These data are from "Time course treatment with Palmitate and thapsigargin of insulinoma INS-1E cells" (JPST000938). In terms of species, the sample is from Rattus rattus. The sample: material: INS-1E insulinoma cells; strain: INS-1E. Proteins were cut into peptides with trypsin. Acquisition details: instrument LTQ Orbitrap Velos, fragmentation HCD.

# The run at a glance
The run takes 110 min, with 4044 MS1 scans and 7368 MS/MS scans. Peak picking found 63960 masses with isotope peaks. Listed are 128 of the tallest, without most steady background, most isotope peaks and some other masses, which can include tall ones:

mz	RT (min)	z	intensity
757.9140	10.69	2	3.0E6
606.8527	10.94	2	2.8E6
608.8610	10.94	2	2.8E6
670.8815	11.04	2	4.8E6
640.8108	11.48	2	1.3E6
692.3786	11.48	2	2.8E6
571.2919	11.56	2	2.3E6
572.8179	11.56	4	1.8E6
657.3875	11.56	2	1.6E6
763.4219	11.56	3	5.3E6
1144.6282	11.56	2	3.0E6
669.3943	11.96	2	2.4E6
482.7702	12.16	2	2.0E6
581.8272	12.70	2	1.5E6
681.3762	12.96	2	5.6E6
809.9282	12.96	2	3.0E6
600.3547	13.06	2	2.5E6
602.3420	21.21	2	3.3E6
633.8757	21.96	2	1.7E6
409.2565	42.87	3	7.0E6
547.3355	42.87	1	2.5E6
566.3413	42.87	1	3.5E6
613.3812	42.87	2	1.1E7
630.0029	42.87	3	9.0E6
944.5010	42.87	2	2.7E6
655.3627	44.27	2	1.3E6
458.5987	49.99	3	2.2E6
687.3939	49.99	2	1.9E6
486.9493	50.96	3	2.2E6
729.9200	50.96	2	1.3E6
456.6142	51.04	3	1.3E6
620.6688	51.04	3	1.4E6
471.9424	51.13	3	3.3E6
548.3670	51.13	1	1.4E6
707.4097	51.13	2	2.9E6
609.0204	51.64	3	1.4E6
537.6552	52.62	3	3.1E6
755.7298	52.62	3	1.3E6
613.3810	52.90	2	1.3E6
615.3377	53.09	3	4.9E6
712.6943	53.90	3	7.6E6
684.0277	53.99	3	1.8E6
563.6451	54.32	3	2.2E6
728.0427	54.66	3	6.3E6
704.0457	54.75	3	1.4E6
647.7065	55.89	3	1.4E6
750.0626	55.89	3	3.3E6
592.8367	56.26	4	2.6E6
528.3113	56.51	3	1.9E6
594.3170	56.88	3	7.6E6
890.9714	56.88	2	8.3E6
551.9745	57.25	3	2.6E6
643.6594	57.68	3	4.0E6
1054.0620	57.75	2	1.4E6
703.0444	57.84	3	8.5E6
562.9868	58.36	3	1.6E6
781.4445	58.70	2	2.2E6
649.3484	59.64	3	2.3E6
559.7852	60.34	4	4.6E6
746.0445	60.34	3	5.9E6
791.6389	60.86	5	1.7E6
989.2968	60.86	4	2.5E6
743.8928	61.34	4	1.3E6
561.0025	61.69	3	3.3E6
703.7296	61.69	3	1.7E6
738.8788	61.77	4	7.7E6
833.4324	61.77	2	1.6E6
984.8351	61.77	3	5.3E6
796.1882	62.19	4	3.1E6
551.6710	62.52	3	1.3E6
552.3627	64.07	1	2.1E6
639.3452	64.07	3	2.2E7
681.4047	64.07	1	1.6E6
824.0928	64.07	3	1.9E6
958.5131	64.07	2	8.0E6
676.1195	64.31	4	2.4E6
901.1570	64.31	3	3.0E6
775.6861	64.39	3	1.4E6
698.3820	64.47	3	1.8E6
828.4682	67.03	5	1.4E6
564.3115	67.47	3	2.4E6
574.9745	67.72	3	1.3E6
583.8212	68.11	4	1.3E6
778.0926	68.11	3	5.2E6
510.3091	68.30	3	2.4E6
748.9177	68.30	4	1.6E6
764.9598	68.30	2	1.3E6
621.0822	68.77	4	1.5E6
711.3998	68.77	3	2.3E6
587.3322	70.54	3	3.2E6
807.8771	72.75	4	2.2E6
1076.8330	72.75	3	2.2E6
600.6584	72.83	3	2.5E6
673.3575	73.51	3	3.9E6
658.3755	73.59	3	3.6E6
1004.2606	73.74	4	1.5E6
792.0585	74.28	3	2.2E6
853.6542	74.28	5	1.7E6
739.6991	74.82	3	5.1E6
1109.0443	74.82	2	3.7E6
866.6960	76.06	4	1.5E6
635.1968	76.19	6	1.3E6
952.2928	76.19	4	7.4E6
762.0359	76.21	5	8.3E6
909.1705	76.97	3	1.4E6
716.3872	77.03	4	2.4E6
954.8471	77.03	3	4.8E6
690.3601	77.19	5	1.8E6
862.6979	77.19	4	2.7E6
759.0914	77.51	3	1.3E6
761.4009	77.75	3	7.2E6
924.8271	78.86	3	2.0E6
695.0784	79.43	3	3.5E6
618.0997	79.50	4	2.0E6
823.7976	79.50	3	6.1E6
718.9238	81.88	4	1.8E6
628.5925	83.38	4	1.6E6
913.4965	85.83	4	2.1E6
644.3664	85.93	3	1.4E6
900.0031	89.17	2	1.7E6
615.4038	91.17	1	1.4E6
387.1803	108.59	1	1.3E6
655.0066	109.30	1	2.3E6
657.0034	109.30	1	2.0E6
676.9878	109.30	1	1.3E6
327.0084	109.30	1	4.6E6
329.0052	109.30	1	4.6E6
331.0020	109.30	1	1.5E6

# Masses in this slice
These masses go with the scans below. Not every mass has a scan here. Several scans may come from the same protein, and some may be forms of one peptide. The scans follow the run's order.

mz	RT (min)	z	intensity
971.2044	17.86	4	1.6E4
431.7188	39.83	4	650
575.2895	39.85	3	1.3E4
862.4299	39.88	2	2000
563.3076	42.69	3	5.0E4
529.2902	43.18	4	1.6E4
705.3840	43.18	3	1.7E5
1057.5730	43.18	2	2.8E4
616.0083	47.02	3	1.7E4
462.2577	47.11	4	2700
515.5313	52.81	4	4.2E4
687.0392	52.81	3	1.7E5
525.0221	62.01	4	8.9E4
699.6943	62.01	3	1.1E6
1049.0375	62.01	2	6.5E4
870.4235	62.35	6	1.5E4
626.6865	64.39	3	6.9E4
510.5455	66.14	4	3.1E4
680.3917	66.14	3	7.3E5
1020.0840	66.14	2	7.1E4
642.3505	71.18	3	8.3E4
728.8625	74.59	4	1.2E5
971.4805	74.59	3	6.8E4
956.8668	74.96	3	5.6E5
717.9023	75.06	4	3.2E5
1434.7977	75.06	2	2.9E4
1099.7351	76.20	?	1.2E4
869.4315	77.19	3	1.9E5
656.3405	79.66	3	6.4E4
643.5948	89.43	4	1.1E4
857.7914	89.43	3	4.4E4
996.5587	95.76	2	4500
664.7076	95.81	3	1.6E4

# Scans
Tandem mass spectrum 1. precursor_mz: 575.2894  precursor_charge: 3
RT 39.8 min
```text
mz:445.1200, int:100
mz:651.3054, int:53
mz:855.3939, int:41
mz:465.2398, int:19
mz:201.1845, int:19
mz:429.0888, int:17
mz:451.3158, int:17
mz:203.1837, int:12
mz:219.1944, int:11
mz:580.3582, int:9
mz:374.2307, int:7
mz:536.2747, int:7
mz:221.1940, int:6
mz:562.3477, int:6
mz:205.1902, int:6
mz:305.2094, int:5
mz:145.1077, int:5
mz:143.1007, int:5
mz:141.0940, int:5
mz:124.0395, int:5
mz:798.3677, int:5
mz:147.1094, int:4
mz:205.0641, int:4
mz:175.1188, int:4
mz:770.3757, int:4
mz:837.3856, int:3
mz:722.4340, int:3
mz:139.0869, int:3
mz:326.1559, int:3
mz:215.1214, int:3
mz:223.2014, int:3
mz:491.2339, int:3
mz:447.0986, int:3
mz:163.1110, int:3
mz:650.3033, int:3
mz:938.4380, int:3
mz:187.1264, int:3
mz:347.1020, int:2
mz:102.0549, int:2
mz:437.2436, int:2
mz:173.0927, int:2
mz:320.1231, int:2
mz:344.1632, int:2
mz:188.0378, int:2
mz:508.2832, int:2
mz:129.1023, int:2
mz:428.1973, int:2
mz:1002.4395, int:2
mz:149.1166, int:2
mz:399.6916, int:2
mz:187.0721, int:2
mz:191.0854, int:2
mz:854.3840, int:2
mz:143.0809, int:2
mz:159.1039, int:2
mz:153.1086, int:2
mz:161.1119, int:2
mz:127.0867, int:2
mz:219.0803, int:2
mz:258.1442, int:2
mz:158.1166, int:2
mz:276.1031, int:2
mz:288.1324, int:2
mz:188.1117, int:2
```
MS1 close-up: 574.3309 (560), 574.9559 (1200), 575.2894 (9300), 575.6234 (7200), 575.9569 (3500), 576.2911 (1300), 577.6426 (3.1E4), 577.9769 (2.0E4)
Identified fragments:
- y1 +K(itraq8), 451.3158
- y2 +E, 580.3582
- y4 +AA, 722.4340
- b1 +(itraq8)-C(cam), 465.2398
- b2 +A, 536.2747
- b3 +D, 651.3054
- b4 +F, 798.3677
- b5 +G, 855.3939
- b6 +M(ox), 1002.4395
- y2-H2O, 562.3477
- b5-H2O, 837.3856
- b6-CH4SO, 938.4380
- a1, 437.2436
- a2, 508.2832
- a4, 770.3757
- int(GM(ox)A), 276.1031
- int(DFG), 320.1231
- Imm-E, 102.0549
- whole tag, 305.2094
Top candidate: (itraq8)-C(cam)ADFGM(ox)AAEK(itraq8) [confident]
Source protein: Propionyl-CoA carboxylase beta chain, mitochondrial (Pccb, P07633, Rattus norvegicus)

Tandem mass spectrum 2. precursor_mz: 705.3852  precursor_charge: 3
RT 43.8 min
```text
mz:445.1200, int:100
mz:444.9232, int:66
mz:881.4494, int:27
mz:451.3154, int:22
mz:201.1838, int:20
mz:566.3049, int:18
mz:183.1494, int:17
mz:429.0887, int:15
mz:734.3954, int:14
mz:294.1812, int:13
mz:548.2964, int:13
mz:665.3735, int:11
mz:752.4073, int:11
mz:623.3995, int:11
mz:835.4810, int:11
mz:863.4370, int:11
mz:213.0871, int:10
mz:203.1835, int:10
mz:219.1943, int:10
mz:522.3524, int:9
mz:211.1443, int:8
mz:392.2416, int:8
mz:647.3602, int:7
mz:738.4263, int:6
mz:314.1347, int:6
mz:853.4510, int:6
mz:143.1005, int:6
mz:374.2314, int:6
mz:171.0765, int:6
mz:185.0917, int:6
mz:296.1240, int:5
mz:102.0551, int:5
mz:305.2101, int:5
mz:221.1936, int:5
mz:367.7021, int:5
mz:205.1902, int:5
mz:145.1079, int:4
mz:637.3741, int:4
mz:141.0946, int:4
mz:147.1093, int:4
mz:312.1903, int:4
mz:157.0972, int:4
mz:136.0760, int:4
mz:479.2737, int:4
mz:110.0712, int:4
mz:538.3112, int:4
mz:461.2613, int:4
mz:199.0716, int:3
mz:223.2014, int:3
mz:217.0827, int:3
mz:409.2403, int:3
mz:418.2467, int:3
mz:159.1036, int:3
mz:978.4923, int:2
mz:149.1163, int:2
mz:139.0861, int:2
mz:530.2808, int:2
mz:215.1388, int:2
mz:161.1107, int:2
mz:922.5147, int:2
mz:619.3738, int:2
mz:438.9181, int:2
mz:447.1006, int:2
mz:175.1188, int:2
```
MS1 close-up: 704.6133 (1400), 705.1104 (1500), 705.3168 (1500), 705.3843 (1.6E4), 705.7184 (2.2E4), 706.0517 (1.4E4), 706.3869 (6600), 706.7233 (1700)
Identified fragments:
- y1 +K(itraq8), 451.3154
- y2 +A, 522.3524
- y3 +T, 623.3995
- y4 +D, 738.4263
- y5 +P, 835.4810
- y5(2+), 418.2467
- y6 +S, 922.5147
- b1 +(itraq8)-S, 392.2416
- b2 +S, 479.2737
- b3 +S, 566.3049
- b4 +V, 665.3735
- b5 +S, 752.4073
- b6 +E, 881.4494
- b7 +P, 978.4923
- y5-H2O(2+), 409.2403
- b2-H2O, 461.2613
- b3-H2O, 548.2964
- b4-H2O, 647.3602
- b5-H2O, 734.3954
- b6-H2O, 863.4370
- a3, 538.3112
- a4, 637.3741
- a6, 853.4510
- int(PLT-H2O), 294.1812
- int(SEP-H2O), 296.1240
- int(PLT), 312.1903
- int(SEP), 314.1347
- Imm-E, 102.0551
- whole tag, 305.2101
Top candidate: (itraq8)-SSSVSEPLTSPDTAK(itraq8) [confident]
Source protein: peptidylprolyl isomerase (Fkbp15, A0A8I5ZXY2, Rattus norvegicus)

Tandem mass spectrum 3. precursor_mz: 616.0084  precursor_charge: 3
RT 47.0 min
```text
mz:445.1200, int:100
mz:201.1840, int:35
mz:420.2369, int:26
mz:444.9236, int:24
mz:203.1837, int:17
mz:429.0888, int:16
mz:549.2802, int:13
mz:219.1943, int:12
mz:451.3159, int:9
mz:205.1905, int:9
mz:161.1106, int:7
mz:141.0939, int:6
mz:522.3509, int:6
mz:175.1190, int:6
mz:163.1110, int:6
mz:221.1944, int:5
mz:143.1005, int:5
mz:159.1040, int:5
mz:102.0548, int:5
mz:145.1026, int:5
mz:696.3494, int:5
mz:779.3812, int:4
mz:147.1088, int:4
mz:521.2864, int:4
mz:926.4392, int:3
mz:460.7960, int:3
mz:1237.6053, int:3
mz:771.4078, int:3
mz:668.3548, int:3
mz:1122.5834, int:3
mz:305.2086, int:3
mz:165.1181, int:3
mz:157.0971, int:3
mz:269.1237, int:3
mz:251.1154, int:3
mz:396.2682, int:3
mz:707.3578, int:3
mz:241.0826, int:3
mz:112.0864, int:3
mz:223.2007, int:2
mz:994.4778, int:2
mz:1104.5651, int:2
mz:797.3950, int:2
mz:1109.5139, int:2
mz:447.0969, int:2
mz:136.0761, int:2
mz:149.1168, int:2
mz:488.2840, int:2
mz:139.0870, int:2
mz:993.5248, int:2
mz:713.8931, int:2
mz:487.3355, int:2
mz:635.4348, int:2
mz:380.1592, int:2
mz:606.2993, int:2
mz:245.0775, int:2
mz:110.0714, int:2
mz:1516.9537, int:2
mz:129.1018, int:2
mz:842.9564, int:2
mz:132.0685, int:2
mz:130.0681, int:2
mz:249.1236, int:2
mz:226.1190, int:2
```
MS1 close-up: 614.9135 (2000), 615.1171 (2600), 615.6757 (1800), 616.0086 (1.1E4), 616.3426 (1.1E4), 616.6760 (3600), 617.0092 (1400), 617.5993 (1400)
Identified fragments:
- y1 +K(itraq8), 451.3159
- y2 +A, 522.3509
- y3 +L, 635.4348
- y4(2+) +R, 396.2682
- y5(2+) +E, 460.7960
- y9(2+), 713.8931
- b1 +(itraq8)-D, 420.2369
- b2 +E, 549.2802
- b3 +F, 696.3494
- b4 +T, 797.3950
- b5 +E, 926.4392
- b7(2+) +ER, 606.2993
- b4-H2O, 779.3812
- a2, 521.2864
- a3, 668.3548
- Imm-E, 102.0548
- Imm-R-NH3, 112.0864
- whole tag, 305.2086
Top candidate: (itraq8)-DEFTEERLAK(itraq8) [confident]
Source protein: Succinate dehydrogenase [ubiquinone] iron-sulfur subunit, mitochondrial (Sdhb, P21913, Rattus norvegicus)

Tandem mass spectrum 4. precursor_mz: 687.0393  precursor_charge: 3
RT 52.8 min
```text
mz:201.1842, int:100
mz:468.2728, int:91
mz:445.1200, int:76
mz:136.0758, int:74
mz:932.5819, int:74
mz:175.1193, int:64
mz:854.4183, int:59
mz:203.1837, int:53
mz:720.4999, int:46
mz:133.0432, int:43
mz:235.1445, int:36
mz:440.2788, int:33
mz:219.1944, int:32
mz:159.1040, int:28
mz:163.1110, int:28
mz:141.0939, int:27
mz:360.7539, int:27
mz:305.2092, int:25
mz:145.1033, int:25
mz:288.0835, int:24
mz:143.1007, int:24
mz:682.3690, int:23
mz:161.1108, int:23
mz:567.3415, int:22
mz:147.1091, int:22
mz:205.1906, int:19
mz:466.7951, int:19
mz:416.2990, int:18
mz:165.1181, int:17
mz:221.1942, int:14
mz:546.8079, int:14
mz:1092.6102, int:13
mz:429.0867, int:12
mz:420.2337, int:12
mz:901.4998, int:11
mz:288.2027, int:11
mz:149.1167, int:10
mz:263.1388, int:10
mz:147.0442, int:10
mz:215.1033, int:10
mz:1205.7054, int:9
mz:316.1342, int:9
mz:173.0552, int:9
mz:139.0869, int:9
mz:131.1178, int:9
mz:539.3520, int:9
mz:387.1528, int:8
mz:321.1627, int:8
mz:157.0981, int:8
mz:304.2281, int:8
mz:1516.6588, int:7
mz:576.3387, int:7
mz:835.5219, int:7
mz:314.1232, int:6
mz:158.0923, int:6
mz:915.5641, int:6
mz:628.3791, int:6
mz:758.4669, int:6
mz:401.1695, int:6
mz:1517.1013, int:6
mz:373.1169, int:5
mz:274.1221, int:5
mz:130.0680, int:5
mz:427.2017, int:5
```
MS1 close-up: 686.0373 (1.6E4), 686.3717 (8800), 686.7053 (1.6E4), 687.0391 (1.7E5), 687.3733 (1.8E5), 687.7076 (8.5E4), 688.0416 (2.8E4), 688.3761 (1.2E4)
Identified fragments:
- y1 +R, 175.1193
- y2 +I, 288.2027
- y3 +K(itraq8), 720.4999
- y3(2+), 360.7539
- y4 +D, 835.5219
- y5 +P, 932.5819
- y5(2+), 466.7951
- y6 +C(cam), 1092.6102
- y6(2+), 546.8079
- y7 +L, 1205.7054
- b1 +(itraq8)-Y, 468.2728
- b2 +V, 567.3415
- b3 +D, 682.3690
- b5 +GD, 854.4183
- y1-NH3, 158.0923
- y5-NH3, 915.5641
- a1, 440.2788
- a2, 539.3520
- int(DG), 173.0552
- int(VD), 215.1033
- int(LC(cam)), 274.1221
- int(DGD), 288.0835
- int(C(cam)PD), 373.1169
- int(VDGD), 387.1528
- int(DGDL), 401.1695
- int(PDK(itraq8)I), 758.4669
- Imm-C(cam), 133.0432
- Imm-Y, 136.0758
- whole tag, 305.2092
Top candidate: (itraq8)-YVDGDLC(cam)PDK(itraq8)IR [confident]
Source protein: Cation-independent mannose-6-phosphate receptor (Igf2r, G3V824, Rattus norvegicus)

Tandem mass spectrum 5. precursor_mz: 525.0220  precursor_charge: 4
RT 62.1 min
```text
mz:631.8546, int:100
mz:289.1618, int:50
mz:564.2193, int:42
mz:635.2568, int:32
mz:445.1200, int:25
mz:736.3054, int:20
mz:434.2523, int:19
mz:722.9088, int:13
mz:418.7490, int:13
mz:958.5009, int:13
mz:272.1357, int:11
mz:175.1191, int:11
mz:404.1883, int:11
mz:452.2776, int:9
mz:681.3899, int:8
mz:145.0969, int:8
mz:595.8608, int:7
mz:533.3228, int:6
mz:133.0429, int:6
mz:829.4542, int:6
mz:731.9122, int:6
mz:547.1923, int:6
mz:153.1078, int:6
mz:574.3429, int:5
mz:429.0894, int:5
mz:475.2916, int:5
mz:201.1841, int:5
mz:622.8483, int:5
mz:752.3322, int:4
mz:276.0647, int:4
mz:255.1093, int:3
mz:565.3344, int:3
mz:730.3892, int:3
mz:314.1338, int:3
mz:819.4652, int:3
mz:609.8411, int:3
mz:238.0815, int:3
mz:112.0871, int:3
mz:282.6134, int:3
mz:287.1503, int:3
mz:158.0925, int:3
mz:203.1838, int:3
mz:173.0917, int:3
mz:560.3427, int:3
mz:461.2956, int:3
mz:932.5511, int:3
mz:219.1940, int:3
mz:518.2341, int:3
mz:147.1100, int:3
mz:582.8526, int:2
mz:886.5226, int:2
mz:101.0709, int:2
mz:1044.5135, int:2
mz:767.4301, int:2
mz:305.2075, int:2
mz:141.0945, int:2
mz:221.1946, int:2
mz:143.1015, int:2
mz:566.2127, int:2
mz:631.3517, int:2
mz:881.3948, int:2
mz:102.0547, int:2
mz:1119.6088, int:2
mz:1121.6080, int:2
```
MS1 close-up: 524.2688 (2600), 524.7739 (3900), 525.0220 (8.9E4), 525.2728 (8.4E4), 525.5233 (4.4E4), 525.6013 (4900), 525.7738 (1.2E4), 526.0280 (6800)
Identified fragments:
- y1 +R, 175.1191
- y2 +N, 289.1618
- y3 +D, 404.1883
- y4 +C(cam), 564.2193
- y4(2+), 282.6134
- y5 +A, 635.2568
- y6 +T, 736.3054
- b1 +(itraq8)-E, 434.2523
- b2 +V, 533.3228
- b4(2+) +FR, 418.7490
- b5(2+) +L, 475.2916
- b7(2+) +PT, 574.3429
- b8(2+) +D, 631.8546
- b9(2+) +V, 681.3899
- b10(2+) +T, 731.9122
- b11(2+) +A, 767.4301
- y1-NH3, 158.0925
- y2-NH3, 272.1357
- y4-NH3, 547.1923
- b4-NH3, 819.4652
- b5-NH3, 932.5511
- b7-H2O(2+), 565.3344
- b8-H2O(2+), 622.8483
- b10-H2O(2+), 722.9088
- int(TA-CO), 145.0969
- int(TA), 173.0917
- int(C(cam)D), 276.0647
- int(PTD), 314.1338
- Imm-E, 102.0547
- Imm-R-NH3, 112.0871
- Imm-C(cam), 133.0429
- whole tag, 305.2075
Top candidate: (itraq8)-EVFRLPTDVTAC(cam)DNR [confident]
Source protein: NudC domain-containing protein 1 (Nudcd1, A0A9K3Y8F7, Rattus norvegicus)

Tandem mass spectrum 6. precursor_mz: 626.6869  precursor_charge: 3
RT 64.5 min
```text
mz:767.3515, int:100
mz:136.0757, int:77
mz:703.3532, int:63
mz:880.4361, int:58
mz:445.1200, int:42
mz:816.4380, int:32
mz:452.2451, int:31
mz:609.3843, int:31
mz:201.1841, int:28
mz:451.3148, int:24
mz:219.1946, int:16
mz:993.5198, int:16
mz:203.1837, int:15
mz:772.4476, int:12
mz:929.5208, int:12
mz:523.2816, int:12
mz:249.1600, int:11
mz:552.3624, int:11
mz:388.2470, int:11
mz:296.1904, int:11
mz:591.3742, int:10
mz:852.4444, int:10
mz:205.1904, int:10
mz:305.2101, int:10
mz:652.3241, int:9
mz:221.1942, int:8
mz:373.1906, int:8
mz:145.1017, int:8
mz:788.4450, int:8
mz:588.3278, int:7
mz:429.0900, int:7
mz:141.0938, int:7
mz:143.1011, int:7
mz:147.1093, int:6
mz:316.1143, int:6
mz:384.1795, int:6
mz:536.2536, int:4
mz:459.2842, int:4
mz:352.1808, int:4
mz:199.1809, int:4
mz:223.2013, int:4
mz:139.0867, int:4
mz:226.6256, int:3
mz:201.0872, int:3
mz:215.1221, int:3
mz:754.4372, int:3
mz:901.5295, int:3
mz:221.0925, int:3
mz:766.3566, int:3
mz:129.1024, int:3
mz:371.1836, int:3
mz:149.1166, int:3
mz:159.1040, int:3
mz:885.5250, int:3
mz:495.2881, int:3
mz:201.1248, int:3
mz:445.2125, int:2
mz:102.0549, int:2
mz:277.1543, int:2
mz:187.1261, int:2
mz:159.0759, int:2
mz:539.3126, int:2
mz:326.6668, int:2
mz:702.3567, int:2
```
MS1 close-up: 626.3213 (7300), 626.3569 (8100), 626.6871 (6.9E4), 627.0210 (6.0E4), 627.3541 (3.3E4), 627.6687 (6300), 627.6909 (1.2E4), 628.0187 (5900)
Identified fragments:
- y1 +K(itraq8), 451.3148
- y2 +T, 552.3624
- y3 +G, 609.3843
- y4 +Y, 772.4476
- y5 +L, 885.5250
- b1 +(itraq8)-M(ox), 452.2451
- b2 +A, 523.2816
- b3 +E, 652.3241
- b4 +D, 767.3515
- b5 +L, 880.4361
- b6 +I, 993.5198
- y3-H2O, 591.3742
- y3-H2O(2+), 296.1904
- y4-H2O, 754.4372
- b2-CH4SO, 459.2842
- b3-CH4SO, 588.3278
- b4-CH4SO, 703.3532
- b5-CH4SO, 816.4380
- b6-CH4SO, 929.5208
- a2, 495.2881
- a5, 852.4444
- int(GT), 159.0759
- int(AE), 201.0872
- int(YG), 221.0925
- int(LY-CO), 249.1600
- int(LY), 277.1543
- int(AED), 316.1143
- Imm-E, 102.0549
- Imm-Y, 136.0757
- whole tag, 305.2101
Top candidate: (itraq8)-M(ox)AEDLILYGTK(itraq8) [confident]
Source protein: Argininosuccinate lyase (Asl, P20673, Rattus norvegicus)

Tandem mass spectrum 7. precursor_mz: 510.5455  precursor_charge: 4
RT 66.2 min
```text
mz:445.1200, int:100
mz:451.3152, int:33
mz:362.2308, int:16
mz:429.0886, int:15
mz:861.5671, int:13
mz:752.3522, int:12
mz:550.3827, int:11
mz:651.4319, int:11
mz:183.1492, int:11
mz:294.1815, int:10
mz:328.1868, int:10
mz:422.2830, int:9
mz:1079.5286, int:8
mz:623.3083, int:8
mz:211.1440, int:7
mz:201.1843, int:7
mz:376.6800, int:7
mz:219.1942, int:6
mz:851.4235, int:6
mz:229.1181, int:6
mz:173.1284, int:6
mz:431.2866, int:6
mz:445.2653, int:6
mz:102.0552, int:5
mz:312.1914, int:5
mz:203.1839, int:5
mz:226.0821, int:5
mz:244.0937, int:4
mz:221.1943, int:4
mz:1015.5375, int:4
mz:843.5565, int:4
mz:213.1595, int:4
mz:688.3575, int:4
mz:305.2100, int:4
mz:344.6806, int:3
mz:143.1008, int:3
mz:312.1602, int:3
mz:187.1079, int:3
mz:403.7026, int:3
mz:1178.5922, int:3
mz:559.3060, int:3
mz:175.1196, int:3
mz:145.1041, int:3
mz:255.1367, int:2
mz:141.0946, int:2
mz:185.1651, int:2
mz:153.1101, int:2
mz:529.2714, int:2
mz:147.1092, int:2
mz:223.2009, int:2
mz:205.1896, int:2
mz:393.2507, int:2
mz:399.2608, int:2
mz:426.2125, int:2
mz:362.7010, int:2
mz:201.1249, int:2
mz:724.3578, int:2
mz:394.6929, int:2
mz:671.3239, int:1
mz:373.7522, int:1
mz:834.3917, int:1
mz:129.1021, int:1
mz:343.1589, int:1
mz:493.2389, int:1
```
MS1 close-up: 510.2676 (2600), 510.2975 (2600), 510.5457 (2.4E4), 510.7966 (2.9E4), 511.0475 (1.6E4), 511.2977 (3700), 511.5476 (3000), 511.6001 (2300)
Identified fragments:
- y1 +K(itraq8), 451.3152
- y2 +V, 550.3827
- y3 +T, 651.4319
- y5 +PL, 861.5671
- y5(2+), 431.2866
- b1 +(itraq8)-G, 362.2308
- b3 +M(ox)N, 623.3083
- b4 +E, 752.3522
- b5 +V, 851.4235
- b7 +LD, 1079.5286
- b8 +V, 1178.5922
- y4-H2O(2+), 373.7522
- y5-H2O, 843.5565
- y5-H2O(2+), 422.2830
- b2-CH4SO, 445.2653
- b3-CH4SO, 559.3060
- b4-CH4SO, 688.3575
- b5-NH3, 834.3917
- b7-CH4SO, 1015.5375
- a4, 724.3578
- int(PLT-H2O), 294.1815
- int(PLT), 312.1914
- int(VLD), 328.1868
- int(NEV), 343.1589
- Imm-E, 102.0552
- whole tag, 305.2100
Top candidate: (itraq8)-GM(ox)NEVLDVPLTVK(itraq8) [confident]
Source protein: tRNA-dihydrouridine(47) synthase [NAD(P)(+)] (Dus3l, M0RAY0, Rattus norvegicus)

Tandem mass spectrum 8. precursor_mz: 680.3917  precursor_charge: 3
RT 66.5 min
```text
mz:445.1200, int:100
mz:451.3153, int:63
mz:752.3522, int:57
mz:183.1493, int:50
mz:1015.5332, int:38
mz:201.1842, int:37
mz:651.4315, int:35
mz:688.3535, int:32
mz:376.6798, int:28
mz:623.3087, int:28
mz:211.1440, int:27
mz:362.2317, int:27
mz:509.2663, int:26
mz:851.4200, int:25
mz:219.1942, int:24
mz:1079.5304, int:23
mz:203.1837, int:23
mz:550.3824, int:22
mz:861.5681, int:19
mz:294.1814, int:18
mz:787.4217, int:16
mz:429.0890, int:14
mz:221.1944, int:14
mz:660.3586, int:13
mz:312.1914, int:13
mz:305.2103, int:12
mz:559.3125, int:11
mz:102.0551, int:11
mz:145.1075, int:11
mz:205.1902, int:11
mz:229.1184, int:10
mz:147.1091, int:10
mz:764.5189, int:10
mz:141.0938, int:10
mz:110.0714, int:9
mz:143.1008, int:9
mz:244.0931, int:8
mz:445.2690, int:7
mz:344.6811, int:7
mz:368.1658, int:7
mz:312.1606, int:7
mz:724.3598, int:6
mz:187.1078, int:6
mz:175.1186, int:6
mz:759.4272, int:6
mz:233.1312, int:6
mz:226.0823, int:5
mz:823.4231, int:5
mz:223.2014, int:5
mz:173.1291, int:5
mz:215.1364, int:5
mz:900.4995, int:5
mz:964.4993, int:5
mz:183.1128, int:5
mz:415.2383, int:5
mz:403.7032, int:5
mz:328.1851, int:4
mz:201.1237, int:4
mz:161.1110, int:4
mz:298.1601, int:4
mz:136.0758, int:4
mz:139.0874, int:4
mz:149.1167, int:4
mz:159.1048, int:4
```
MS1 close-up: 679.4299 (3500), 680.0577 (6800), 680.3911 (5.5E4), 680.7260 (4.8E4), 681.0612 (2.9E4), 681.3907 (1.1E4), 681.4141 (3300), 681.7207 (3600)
Same neutral mass as scan 7, in a different charge state and at about the same time. Shared peaks include that scan's b3, b4, b5, b7, y1, y2, y3 and y5.
Identified fragments:
- y1 +K(itraq8), 451.3153
- y2 +V, 550.3824
- y3 +T, 651.4315
- y4 +L, 764.5189
- y5 +P, 861.5681
- b1 +(itraq8)-G, 362.2317
- b2 +M(ox), 509.2663
- b3 +N, 623.3087
- b4 +E, 752.3522
- b5 +V, 851.4200
- b6 +L, 964.4993
- b7 +D, 1079.5304
- b2-CH4SO, 445.2690
- b3-CH4SO, 559.3125
- b4-CH4SO, 688.3535
- b5-CH4SO, 787.4217
- b6-CH4SO, 900.4995
- b7-CH4SO, 1015.5332
- a4, 724.3598
- a5, 823.4231
- int(PLT-H2O), 294.1814
- int(PLT), 312.1914
- int(VLD), 328.1851
- Imm-E, 102.0551
- whole tag, 305.2103
Top candidate: (itraq8)-GM(ox)NEVLDVPLTVK(itraq8) [confident]
Source protein: tRNA-dihydrouridine(47) synthase [NAD(P)(+)] (Dus3l, M0RAY0, Rattus norvegicus)

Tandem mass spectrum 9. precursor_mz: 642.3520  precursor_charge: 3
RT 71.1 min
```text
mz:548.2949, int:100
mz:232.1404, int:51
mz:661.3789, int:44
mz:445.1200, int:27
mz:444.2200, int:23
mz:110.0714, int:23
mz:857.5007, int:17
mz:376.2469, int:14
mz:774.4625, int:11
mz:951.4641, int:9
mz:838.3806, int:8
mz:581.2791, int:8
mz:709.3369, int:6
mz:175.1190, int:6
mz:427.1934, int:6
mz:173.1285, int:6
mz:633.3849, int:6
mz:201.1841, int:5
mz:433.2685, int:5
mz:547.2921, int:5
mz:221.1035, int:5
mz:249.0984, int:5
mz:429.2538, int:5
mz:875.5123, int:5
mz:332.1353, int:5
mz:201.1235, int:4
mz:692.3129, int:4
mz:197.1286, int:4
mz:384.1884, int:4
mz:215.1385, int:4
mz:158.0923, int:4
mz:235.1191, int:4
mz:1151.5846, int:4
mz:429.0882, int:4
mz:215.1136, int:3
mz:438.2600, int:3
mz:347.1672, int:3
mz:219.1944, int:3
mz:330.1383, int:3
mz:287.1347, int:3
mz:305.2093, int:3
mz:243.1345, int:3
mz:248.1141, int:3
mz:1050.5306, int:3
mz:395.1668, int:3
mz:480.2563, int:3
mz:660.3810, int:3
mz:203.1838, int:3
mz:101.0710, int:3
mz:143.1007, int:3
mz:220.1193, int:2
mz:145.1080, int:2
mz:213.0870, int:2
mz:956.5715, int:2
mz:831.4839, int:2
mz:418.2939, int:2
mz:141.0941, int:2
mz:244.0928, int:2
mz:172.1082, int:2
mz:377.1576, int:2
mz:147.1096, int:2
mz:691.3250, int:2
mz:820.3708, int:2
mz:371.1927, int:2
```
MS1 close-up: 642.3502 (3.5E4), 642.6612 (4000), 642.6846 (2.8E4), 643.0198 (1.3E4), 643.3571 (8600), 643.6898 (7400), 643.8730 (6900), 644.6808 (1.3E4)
Identified fragments:
- y1 +R, 175.1190
- y2 +G, 232.1404
- y3 +D, 347.1672
- y4 +P, 444.2200
- y5 +H, 581.2791
- y6 +Q, 709.3369
- y7 +E, 838.3806
- y8 +L, 951.4641
- y9 +V, 1050.5306
- y10 +T, 1151.5846
- b1 +(itraq8)-A, 376.2469
- b2 +G, 433.2685
- b3 +D, 548.2949
- b4 +I, 661.3789
- b5 +I, 774.4625
- b6 +T, 875.5123
- y1-NH3, 158.0923
- y2-NH3, 215.1136
- y3-NH3, 330.1383
- y4-NH3, 427.1934
- y6-H2O, 691.3250
- y6-NH3, 692.3129
- y7-H2O, 820.3708
- b6-H2O, 857.5007
- b7-H2O, 956.5715
- a4, 633.3849
- int(TV-CO), 173.1285
- int(IT-H2O), 197.1286
- int(TV), 201.1235
- int(PD), 213.0870
- int(IT), 215.1385
- int(HP), 235.1191
- int(LE), 243.1345
- int(LEQ), 371.1927
- int(EQH-H2O), 377.1576
- int(EQH), 395.1668
- Imm-Q, 101.0710
- Imm-H, 110.0714
- whole tag, 305.2093
Top candidate: (itraq8)-AGDIITVLEQHPDGR [confident]
Source protein: Caskin-1 (Caskin1, Q8VHK2, Rattus norvegicus)

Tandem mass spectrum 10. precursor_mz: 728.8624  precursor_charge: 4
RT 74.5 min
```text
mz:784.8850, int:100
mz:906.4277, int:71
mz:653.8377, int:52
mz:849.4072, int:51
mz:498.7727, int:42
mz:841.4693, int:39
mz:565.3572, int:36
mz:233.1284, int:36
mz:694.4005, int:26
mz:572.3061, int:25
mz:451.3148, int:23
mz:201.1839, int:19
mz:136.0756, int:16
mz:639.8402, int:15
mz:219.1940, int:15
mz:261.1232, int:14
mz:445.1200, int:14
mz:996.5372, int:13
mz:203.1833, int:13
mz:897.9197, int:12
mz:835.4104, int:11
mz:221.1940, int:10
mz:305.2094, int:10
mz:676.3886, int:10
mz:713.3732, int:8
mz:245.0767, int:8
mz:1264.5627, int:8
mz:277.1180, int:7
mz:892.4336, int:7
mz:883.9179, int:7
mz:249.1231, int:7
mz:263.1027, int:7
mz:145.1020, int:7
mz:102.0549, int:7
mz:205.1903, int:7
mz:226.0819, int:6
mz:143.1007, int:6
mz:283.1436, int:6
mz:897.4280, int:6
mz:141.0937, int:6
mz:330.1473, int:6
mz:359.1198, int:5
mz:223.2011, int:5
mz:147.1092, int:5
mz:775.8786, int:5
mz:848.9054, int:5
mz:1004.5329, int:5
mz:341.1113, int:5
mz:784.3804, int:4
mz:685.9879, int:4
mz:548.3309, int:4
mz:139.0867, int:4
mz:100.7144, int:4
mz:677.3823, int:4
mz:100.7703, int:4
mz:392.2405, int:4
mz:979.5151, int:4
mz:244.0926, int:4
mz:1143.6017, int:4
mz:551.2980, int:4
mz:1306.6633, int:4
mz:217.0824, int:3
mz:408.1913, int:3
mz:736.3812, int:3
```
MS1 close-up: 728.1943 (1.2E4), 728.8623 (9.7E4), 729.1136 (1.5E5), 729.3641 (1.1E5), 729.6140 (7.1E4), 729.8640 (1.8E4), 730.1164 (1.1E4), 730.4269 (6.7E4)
Identified fragments:
- y1 +K(itraq8), 451.3148
- y2 +N, 565.3572
- y3 +E, 694.4005
- y4 +F, 841.4693
- y5 +Y, 1004.5329
- y6(2+) +P, 551.2980
- b1 +(itraq8)-S, 392.2405
- b6, 996.5372
- b6(2+), 498.7727
- b7 +F, 1143.6017
- b7(2+), 572.3061
- b8 +Y, 1306.6633
- b8(2+), 653.8377
- b10(2+) +FD, 784.8850
- b11(2+) +E, 849.4072
- b12(2+) +N, 906.4277
- y2-NH3, 548.3309
- y3-H2O, 676.3886
- b6-NH3, 979.5151
- b10-H2O(2+), 775.8786
- b12-H2O(2+), 897.4280
- b12-NH3(2+), 897.9197
- int(DE-CO), 217.0824
- int(EN-H2O), 226.0819
- int(PY-CO), 233.1284
- int(EN), 244.0926
- int(DE), 245.0767
- int(FE-CO), 249.1231
- int(PY), 261.1232
- int(DF), 263.1027
- int(FE), 277.1180
- int(DEN-H2O), 341.1113
- int(DEN), 359.1198
- int(PYF), 408.1913
- Imm-E, 102.0549
- Imm-Y, 136.0756
- whole tag, 305.2094
- y3-H2O+i, 677.3823
Top candidate: (itraq8)-SGYRIDFYFDENPYFENK(itraq8) [confident]
Source protein: Protein SET (Set, Q63945, Rattus norvegicus)

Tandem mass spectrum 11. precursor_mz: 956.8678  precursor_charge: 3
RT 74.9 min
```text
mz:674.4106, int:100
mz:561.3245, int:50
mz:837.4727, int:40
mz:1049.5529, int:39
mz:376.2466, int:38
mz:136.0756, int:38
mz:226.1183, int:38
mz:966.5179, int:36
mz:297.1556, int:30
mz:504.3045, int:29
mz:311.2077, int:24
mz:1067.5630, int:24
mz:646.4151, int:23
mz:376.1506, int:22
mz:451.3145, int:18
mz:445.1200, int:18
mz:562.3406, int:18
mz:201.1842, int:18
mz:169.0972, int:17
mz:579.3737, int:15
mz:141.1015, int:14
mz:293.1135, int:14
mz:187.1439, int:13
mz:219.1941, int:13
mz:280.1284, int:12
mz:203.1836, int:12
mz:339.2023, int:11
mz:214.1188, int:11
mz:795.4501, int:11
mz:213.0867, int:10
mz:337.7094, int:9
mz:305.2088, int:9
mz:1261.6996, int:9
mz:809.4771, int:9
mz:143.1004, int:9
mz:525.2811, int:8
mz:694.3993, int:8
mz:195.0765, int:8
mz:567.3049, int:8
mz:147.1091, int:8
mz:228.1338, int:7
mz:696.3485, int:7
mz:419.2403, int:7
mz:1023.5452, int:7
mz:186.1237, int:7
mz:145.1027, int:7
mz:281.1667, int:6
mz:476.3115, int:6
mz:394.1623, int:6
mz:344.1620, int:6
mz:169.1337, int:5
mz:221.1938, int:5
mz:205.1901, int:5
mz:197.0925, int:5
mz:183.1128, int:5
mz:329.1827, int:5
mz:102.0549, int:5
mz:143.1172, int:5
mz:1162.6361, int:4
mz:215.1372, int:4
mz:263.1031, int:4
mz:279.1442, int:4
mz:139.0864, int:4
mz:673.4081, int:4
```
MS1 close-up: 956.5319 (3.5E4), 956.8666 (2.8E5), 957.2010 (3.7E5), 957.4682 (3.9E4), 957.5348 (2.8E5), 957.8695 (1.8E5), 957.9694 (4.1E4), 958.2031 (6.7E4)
Identified fragments:
- y1 +K(itraq8), 451.3145
- y2 +Q, 579.3737
- y3 +D, 694.3993
- y4 +T, 795.4501
- y9, 1261.6996
- b1 +(itraq8)-A, 376.2466
- b2 +Q, 504.3045
- b3 +G, 561.3245
- b4 +L, 674.4106
- b5 +Y, 837.4727
- b6 +E, 966.5179
- b7 +T, 1067.5630
- y2-NH3, 562.3406
- b7-H2O, 1049.5529
- b8-H2O, 1162.6361
- a2, 476.3115
- a4, 646.4151
- a5, 809.4771
- int(PA-CO), 141.1015
- int(PA), 169.0972
- int(NV-CO), 186.1237
- int(TI-CO), 187.1439
- int(NV), 214.1188
- int(TI), 215.1372
- int(PAG), 226.1183
- int(IN), 228.1338
- int(YE), 293.1135
- int(TIN), 329.1827
- int(IPAG), 339.2023
- int(YET-H2O), 376.1506
- int(YET), 394.1623
- Imm-E, 102.0549
- Imm-Y, 136.0756
- whole tag, 305.2088
Top candidate: (itraq8)-AQGLYETINVTIPAGIQTDQK(itraq8) [confident]
Source protein: DnaJ homolog subfamily A member 3, mitochondrial (Dnaja3, A6K4R9, Rattus norvegicus)

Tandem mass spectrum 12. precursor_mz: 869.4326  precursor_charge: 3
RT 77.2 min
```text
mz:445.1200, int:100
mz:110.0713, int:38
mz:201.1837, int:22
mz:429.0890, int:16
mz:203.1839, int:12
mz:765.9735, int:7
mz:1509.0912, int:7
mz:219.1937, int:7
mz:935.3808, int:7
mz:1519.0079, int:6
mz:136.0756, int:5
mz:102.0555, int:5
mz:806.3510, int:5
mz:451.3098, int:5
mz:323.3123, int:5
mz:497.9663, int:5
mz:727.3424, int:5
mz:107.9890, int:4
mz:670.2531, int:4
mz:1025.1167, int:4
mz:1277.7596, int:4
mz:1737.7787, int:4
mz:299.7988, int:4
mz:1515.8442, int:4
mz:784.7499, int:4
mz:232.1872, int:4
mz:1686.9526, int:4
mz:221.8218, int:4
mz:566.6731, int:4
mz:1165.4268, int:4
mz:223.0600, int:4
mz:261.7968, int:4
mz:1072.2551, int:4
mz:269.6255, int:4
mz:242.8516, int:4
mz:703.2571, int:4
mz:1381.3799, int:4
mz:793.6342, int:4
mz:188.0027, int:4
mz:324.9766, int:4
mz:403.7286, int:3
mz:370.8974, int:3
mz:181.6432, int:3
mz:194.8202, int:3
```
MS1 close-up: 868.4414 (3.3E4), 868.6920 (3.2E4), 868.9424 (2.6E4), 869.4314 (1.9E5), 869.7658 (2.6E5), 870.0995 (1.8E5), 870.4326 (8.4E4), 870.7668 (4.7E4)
Identified fragments: nothing assigned
Top candidate: no reliable match

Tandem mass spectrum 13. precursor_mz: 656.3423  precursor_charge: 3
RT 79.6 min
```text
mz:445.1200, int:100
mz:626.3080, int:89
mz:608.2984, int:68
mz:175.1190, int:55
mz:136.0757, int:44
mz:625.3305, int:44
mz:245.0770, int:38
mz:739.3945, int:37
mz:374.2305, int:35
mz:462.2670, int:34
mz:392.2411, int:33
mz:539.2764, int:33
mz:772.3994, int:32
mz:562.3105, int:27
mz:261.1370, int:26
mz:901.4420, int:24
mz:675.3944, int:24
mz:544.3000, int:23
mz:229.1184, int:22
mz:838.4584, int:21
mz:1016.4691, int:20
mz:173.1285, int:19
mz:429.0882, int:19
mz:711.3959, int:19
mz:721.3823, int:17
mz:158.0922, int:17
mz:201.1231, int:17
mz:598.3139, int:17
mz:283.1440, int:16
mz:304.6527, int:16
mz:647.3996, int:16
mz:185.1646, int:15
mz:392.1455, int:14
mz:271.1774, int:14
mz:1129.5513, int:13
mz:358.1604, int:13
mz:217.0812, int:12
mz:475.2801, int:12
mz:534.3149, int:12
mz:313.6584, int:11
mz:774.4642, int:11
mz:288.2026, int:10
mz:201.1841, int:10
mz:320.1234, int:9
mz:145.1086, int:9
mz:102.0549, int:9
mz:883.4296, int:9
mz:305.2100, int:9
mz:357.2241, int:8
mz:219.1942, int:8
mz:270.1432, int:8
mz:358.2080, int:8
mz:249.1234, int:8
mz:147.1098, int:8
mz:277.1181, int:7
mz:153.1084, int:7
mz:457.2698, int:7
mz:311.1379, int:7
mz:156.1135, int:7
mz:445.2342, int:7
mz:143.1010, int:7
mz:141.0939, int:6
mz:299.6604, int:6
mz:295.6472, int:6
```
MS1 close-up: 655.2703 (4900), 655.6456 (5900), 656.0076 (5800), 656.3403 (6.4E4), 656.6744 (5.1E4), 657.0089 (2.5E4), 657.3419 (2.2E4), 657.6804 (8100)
Identified fragments:
- y1 +R, 175.1190
- y2 +L, 288.2026
- y4 +SS, 462.2670
- y5 +Y, 625.3305
- y6 +F, 772.3994
- y7 +E, 901.4420
- y8 +D, 1016.4691
- y9 +L, 1129.5513
- b1 +(itraq8)-S, 392.2411
- b2 +M(ox), 539.2764
- b3 +S, 626.3080
- b4 +L, 739.3945
- b5 +V, 838.4584
- y1-NH3, 158.0922
- y2-NH3, 271.1774
- y3-H2O, 357.2241
- y3-NH3, 358.2080
- y5-NH3(2+), 304.6527
- y7-H2O, 883.4296
- b2-CH4SO, 475.2801
- b3-CH4SO, 562.3105
- b3-H2O, 608.2984
- b4-CH4SO, 675.3944
- b4-H2O, 721.3823
- b5-CH4SO, 774.4642
- a3, 598.3139
- a4, 711.3959
- int(SL-CO), 173.1285
- int(SL), 201.1231
- int(DE-CO), 217.0812
- int(LD), 229.1184
- int(DE), 245.0770
- int(EF-CO), 249.1234
- int(EF), 277.1181
- int(FY-CO), 283.1440
- int(FY), 311.1379
- int(LDE), 358.1604
- int(DEF), 392.1455
- Imm-E, 102.0549
- Imm-Y, 136.0757
- whole tag, 305.2100
Top candidate: (itraq8)-SM(ox)SLVLDEFYSSLR [confident]
Source protein: GPN-loop GTPase (Gpn1, A0A8I6ATM7, Rattus norvegicus)

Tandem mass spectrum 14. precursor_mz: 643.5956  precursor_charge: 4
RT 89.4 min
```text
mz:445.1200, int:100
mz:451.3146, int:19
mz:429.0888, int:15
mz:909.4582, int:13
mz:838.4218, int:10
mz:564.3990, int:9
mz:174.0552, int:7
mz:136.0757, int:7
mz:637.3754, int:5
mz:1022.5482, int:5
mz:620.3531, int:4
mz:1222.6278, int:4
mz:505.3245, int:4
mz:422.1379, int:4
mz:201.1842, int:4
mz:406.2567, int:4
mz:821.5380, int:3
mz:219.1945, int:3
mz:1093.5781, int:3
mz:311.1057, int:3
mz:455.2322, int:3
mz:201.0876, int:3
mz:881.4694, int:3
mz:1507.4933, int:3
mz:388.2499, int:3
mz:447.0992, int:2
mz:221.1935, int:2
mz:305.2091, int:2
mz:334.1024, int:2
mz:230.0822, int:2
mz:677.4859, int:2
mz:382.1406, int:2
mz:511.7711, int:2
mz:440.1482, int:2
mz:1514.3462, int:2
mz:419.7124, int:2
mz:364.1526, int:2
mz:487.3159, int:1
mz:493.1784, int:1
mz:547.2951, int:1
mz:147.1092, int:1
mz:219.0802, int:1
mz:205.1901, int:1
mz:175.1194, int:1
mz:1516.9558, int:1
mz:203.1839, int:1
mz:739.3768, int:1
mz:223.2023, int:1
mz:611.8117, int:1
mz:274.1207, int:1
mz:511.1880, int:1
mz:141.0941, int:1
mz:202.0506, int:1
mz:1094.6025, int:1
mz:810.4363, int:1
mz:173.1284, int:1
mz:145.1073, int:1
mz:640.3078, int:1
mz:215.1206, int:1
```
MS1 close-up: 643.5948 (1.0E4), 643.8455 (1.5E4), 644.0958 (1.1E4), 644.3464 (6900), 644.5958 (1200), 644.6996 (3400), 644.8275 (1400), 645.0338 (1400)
Identified fragments:
- y1 +K(itraq8), 451.3146
- y2 +L, 564.3990
- y3 +L, 677.4859
- y5 +GS, 821.5380
- b1 +(itraq8)-T, 406.2567
- b2 +V, 505.3245
- b3 +D, 620.3531
- b4 +W(diox), 838.4218
- b5 +A, 909.4582
- b6 +L, 1022.5482
- b7 +A, 1093.5781
- b8 +E, 1222.6278
- b2-H2O, 487.3159
- a4, 810.4363
- a5, 881.4694
- int(AEY), 364.1526
- int(YM(ox)A), 382.1406
- int(EYM(ox)-H2O), 422.1379
- int(EYM(ox)), 440.1482
- int(AEYM(ox)), 511.1880
- Imm-Y, 136.0757
- whole tag, 305.2091
Top candidate: (itraq8)-TVDW(diox)ALAEYM(ox)AFGSLLK(itraq8) [probable]
Source protein: 2-oxoglutarate dehydrogenase complex component E1 (Ogdh, Q5XI78, Rattus norvegicus) (or a close relative)

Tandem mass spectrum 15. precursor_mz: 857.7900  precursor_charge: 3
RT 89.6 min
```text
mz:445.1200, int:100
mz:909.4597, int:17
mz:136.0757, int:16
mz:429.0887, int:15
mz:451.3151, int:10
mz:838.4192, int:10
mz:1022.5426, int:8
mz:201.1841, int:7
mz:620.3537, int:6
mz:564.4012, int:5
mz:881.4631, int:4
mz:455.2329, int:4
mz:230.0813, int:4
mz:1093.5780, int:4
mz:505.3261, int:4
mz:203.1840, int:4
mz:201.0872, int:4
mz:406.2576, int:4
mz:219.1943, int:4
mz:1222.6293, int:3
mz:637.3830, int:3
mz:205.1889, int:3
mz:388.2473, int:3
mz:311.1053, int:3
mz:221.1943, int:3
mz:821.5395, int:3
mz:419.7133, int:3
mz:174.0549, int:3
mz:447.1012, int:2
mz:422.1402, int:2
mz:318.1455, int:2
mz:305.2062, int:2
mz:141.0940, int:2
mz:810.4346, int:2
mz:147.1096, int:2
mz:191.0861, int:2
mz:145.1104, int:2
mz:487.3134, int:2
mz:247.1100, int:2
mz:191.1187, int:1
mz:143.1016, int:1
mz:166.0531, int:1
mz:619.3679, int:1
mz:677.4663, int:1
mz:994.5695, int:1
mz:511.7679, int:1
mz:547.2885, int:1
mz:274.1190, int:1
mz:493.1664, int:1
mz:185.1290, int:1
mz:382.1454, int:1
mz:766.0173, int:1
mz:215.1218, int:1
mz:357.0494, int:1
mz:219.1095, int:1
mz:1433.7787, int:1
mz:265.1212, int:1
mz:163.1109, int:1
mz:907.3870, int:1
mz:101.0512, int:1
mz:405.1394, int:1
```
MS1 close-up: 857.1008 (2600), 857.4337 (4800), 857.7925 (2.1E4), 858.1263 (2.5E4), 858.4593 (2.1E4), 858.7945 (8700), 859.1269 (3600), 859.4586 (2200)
The same neutral mass as scan 14, at another charge and at about the same time. The peaks in common include scan 14's b4, b5, b6, b7, b8, y1, y2 and y5.
Identified fragments:
- y1 +K(itraq8), 451.3151
- y2 +L, 564.4012
- y5 +GSL, 821.5395
- b1 +(itraq8)-T, 406.2576
- b2 +V, 505.3261
- b3 +D, 620.3537
- b4 +W(diox), 838.4192
- b5 +A, 909.4597
- b6 +L, 1022.5426
- b7 +A, 1093.5780
- b8 +E, 1222.6293
- b2-H2O, 487.3134
- a4, 810.4346
- a5, 881.4631
- int(YM(ox)A), 382.1454
- int(DW(diox)A), 405.1394
- Imm-Y, 136.0757
- whole tag, 305.2062
Top candidate: (itraq8)-TVDW(diox)ALAEYM(ox)AFGSLLK(itraq8) [probable]
Source protein: 2-oxoglutarate dehydrogenase complex component E1 (Ogdh, Q5XI78, Rattus norvegicus) (or a close relative)

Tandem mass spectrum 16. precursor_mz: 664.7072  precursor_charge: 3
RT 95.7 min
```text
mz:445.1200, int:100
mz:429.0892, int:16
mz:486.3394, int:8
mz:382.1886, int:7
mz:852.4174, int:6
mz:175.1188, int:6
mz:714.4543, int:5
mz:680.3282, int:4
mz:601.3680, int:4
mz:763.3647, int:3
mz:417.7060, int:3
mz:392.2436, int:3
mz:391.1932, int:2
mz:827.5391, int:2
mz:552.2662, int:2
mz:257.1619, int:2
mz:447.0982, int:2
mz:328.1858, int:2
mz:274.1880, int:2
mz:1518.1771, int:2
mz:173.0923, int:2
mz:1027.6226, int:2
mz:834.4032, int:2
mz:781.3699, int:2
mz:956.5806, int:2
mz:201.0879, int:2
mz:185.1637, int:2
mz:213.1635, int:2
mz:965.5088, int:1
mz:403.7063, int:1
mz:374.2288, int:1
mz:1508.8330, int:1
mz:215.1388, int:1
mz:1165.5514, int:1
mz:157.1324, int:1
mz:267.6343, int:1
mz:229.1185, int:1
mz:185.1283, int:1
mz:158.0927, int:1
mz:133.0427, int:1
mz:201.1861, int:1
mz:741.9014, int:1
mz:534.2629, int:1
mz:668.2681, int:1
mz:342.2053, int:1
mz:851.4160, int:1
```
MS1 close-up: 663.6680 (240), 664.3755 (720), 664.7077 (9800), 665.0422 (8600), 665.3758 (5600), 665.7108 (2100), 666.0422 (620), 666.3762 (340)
Identified fragments:
- y1 +R, 175.1188
- y2 +V, 274.1880
- y4 +VL, 486.3394
- y5 +D, 601.3680
- y6 +L, 714.4543
- y7 +I, 827.5391
- y8 +E, 956.5806
- y9 +A, 1027.6226
- b1 +(itraq8)-S, 392.2436
- b2 +C(cam), 552.2662
- b3 +Q, 680.3282
- b4 +T, 781.3699
- b5 +A, 852.4174
- b6 +L, 965.5088
- b8 +AE, 1165.5514
- y1-NH3, 158.0927
- y2-NH3, 257.1619
- b2-H2O, 534.2629
- b4-H2O, 763.3647
- b5-H2O, 834.4032
- int(LDV), 328.1858
- int(ILD), 342.2053
- Imm-C(cam), 133.0427
Top candidate: (itraq8)-SC(cam)QTALAEILDVLVR [confident]
Source protein: Isoleucine--tRNA ligase, mitochondrial (Iars2, A0A0G2K261, Rattus norvegicus)

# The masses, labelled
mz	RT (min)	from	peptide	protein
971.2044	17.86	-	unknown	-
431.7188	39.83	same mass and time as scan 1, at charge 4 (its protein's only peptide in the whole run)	(itraq8)-C(cam)ADFGM(ox)AAEK(itraq8)	Pccb (rests on one peptide)
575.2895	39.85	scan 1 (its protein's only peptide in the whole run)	(itraq8)-C(cam)ADFGM(ox)AAEK(itraq8)	Pccb (rests on one peptide)
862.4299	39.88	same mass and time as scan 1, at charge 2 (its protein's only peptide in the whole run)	(itraq8)-C(cam)ADFGM(ox)AAEK(itraq8)	Pccb (rests on one peptide)
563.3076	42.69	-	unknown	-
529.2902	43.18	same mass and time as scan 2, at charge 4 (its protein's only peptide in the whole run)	(itraq8)-SSSVSEPLTSPDTAK(itraq8)	Fkbp15 (rests on one peptide)
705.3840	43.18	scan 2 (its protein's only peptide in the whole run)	(itraq8)-SSSVSEPLTSPDTAK(itraq8)	Fkbp15 (rests on one peptide)
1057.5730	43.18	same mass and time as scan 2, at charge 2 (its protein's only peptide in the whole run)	(itraq8)-SSSVSEPLTSPDTAK(itraq8)	Fkbp15 (rests on one peptide)
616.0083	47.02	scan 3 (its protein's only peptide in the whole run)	(itraq8)-DEFTEERLAK(itraq8)	Sdhb (rests on one peptide)
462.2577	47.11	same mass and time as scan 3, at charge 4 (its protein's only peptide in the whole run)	(itraq8)-DEFTEERLAK(itraq8)	Sdhb (rests on one peptide)
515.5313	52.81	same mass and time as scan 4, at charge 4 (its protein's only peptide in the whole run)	(itraq8)-YVDGDLC(cam)PDK(itraq8)IR	Igf2r (rests on one peptide)
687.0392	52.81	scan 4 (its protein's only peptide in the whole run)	(itraq8)-YVDGDLC(cam)PDK(itraq8)IR	Igf2r (rests on one peptide)
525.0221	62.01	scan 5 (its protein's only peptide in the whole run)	(itraq8)-EVFRLPTDVTAC(cam)DNR	Nudcd1 (rests on one peptide)
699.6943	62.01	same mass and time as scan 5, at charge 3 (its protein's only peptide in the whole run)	(itraq8)-EVFRLPTDVTAC(cam)DNR	Nudcd1 (rests on one peptide)
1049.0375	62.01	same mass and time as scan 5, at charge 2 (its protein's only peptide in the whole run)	(itraq8)-EVFRLPTDVTAC(cam)DNR	Nudcd1 (rests on one peptide)
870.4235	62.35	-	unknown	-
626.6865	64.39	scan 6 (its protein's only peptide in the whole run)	(itraq8)-M(ox)AEDLILYGTK(itraq8)	Asl (rests on one peptide)
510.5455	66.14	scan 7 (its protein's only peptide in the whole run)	(itraq8)-GM(ox)NEVLDVPLTVK(itraq8)	Dus3l (rests on one peptide)
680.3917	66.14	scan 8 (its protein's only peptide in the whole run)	(itraq8)-GM(ox)NEVLDVPLTVK(itraq8)	Dus3l (rests on one peptide)
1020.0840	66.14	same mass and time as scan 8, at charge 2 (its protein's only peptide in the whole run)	(itraq8)-GM(ox)NEVLDVPLTVK(itraq8)	Dus3l (rests on one peptide)
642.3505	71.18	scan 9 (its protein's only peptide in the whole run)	(itraq8)-AGDIITVLEQHPDGR	Caskin1 (rests on one peptide)
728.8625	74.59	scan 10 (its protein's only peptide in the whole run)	(itraq8)-SGYRIDFYFDENPYFENK(itraq8)	Set (rests on one peptide)
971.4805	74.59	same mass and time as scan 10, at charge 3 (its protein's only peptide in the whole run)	(itraq8)-SGYRIDFYFDENPYFENK(itraq8)	Set (rests on one peptide)
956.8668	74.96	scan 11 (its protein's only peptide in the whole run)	(itraq8)-AQGLYETINVTIPAGIQTDQK(itraq8)	Dnaja3 (rests on one peptide)
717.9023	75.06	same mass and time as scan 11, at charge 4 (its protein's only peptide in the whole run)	(itraq8)-AQGLYETINVTIPAGIQTDQK(itraq8)	Dnaja3 (rests on one peptide)
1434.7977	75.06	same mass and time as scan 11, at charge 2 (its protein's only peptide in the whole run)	(itraq8)-AQGLYETINVTIPAGIQTDQK(itraq8)	Dnaja3 (rests on one peptide)
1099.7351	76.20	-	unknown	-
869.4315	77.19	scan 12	unknown	-
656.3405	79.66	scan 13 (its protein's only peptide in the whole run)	(itraq8)-SM(ox)SLVLDEFYSSLR	Gpn1 (rests on one peptide)
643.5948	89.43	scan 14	(itraq8)-TVDW(diox)ALAEYM(ox)AFGSLLK(itraq8)	Ogdh (or a close relative)
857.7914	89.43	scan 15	(itraq8)-TVDW(diox)ALAEYM(ox)AFGSLLK(itraq8)	Ogdh (or a close relative)
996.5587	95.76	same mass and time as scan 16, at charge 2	(itraq8)-SC(cam)QTALAEILDVLVR	Iars2
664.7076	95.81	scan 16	(itraq8)-SC(cam)QTALAEILDVLVR	Iars2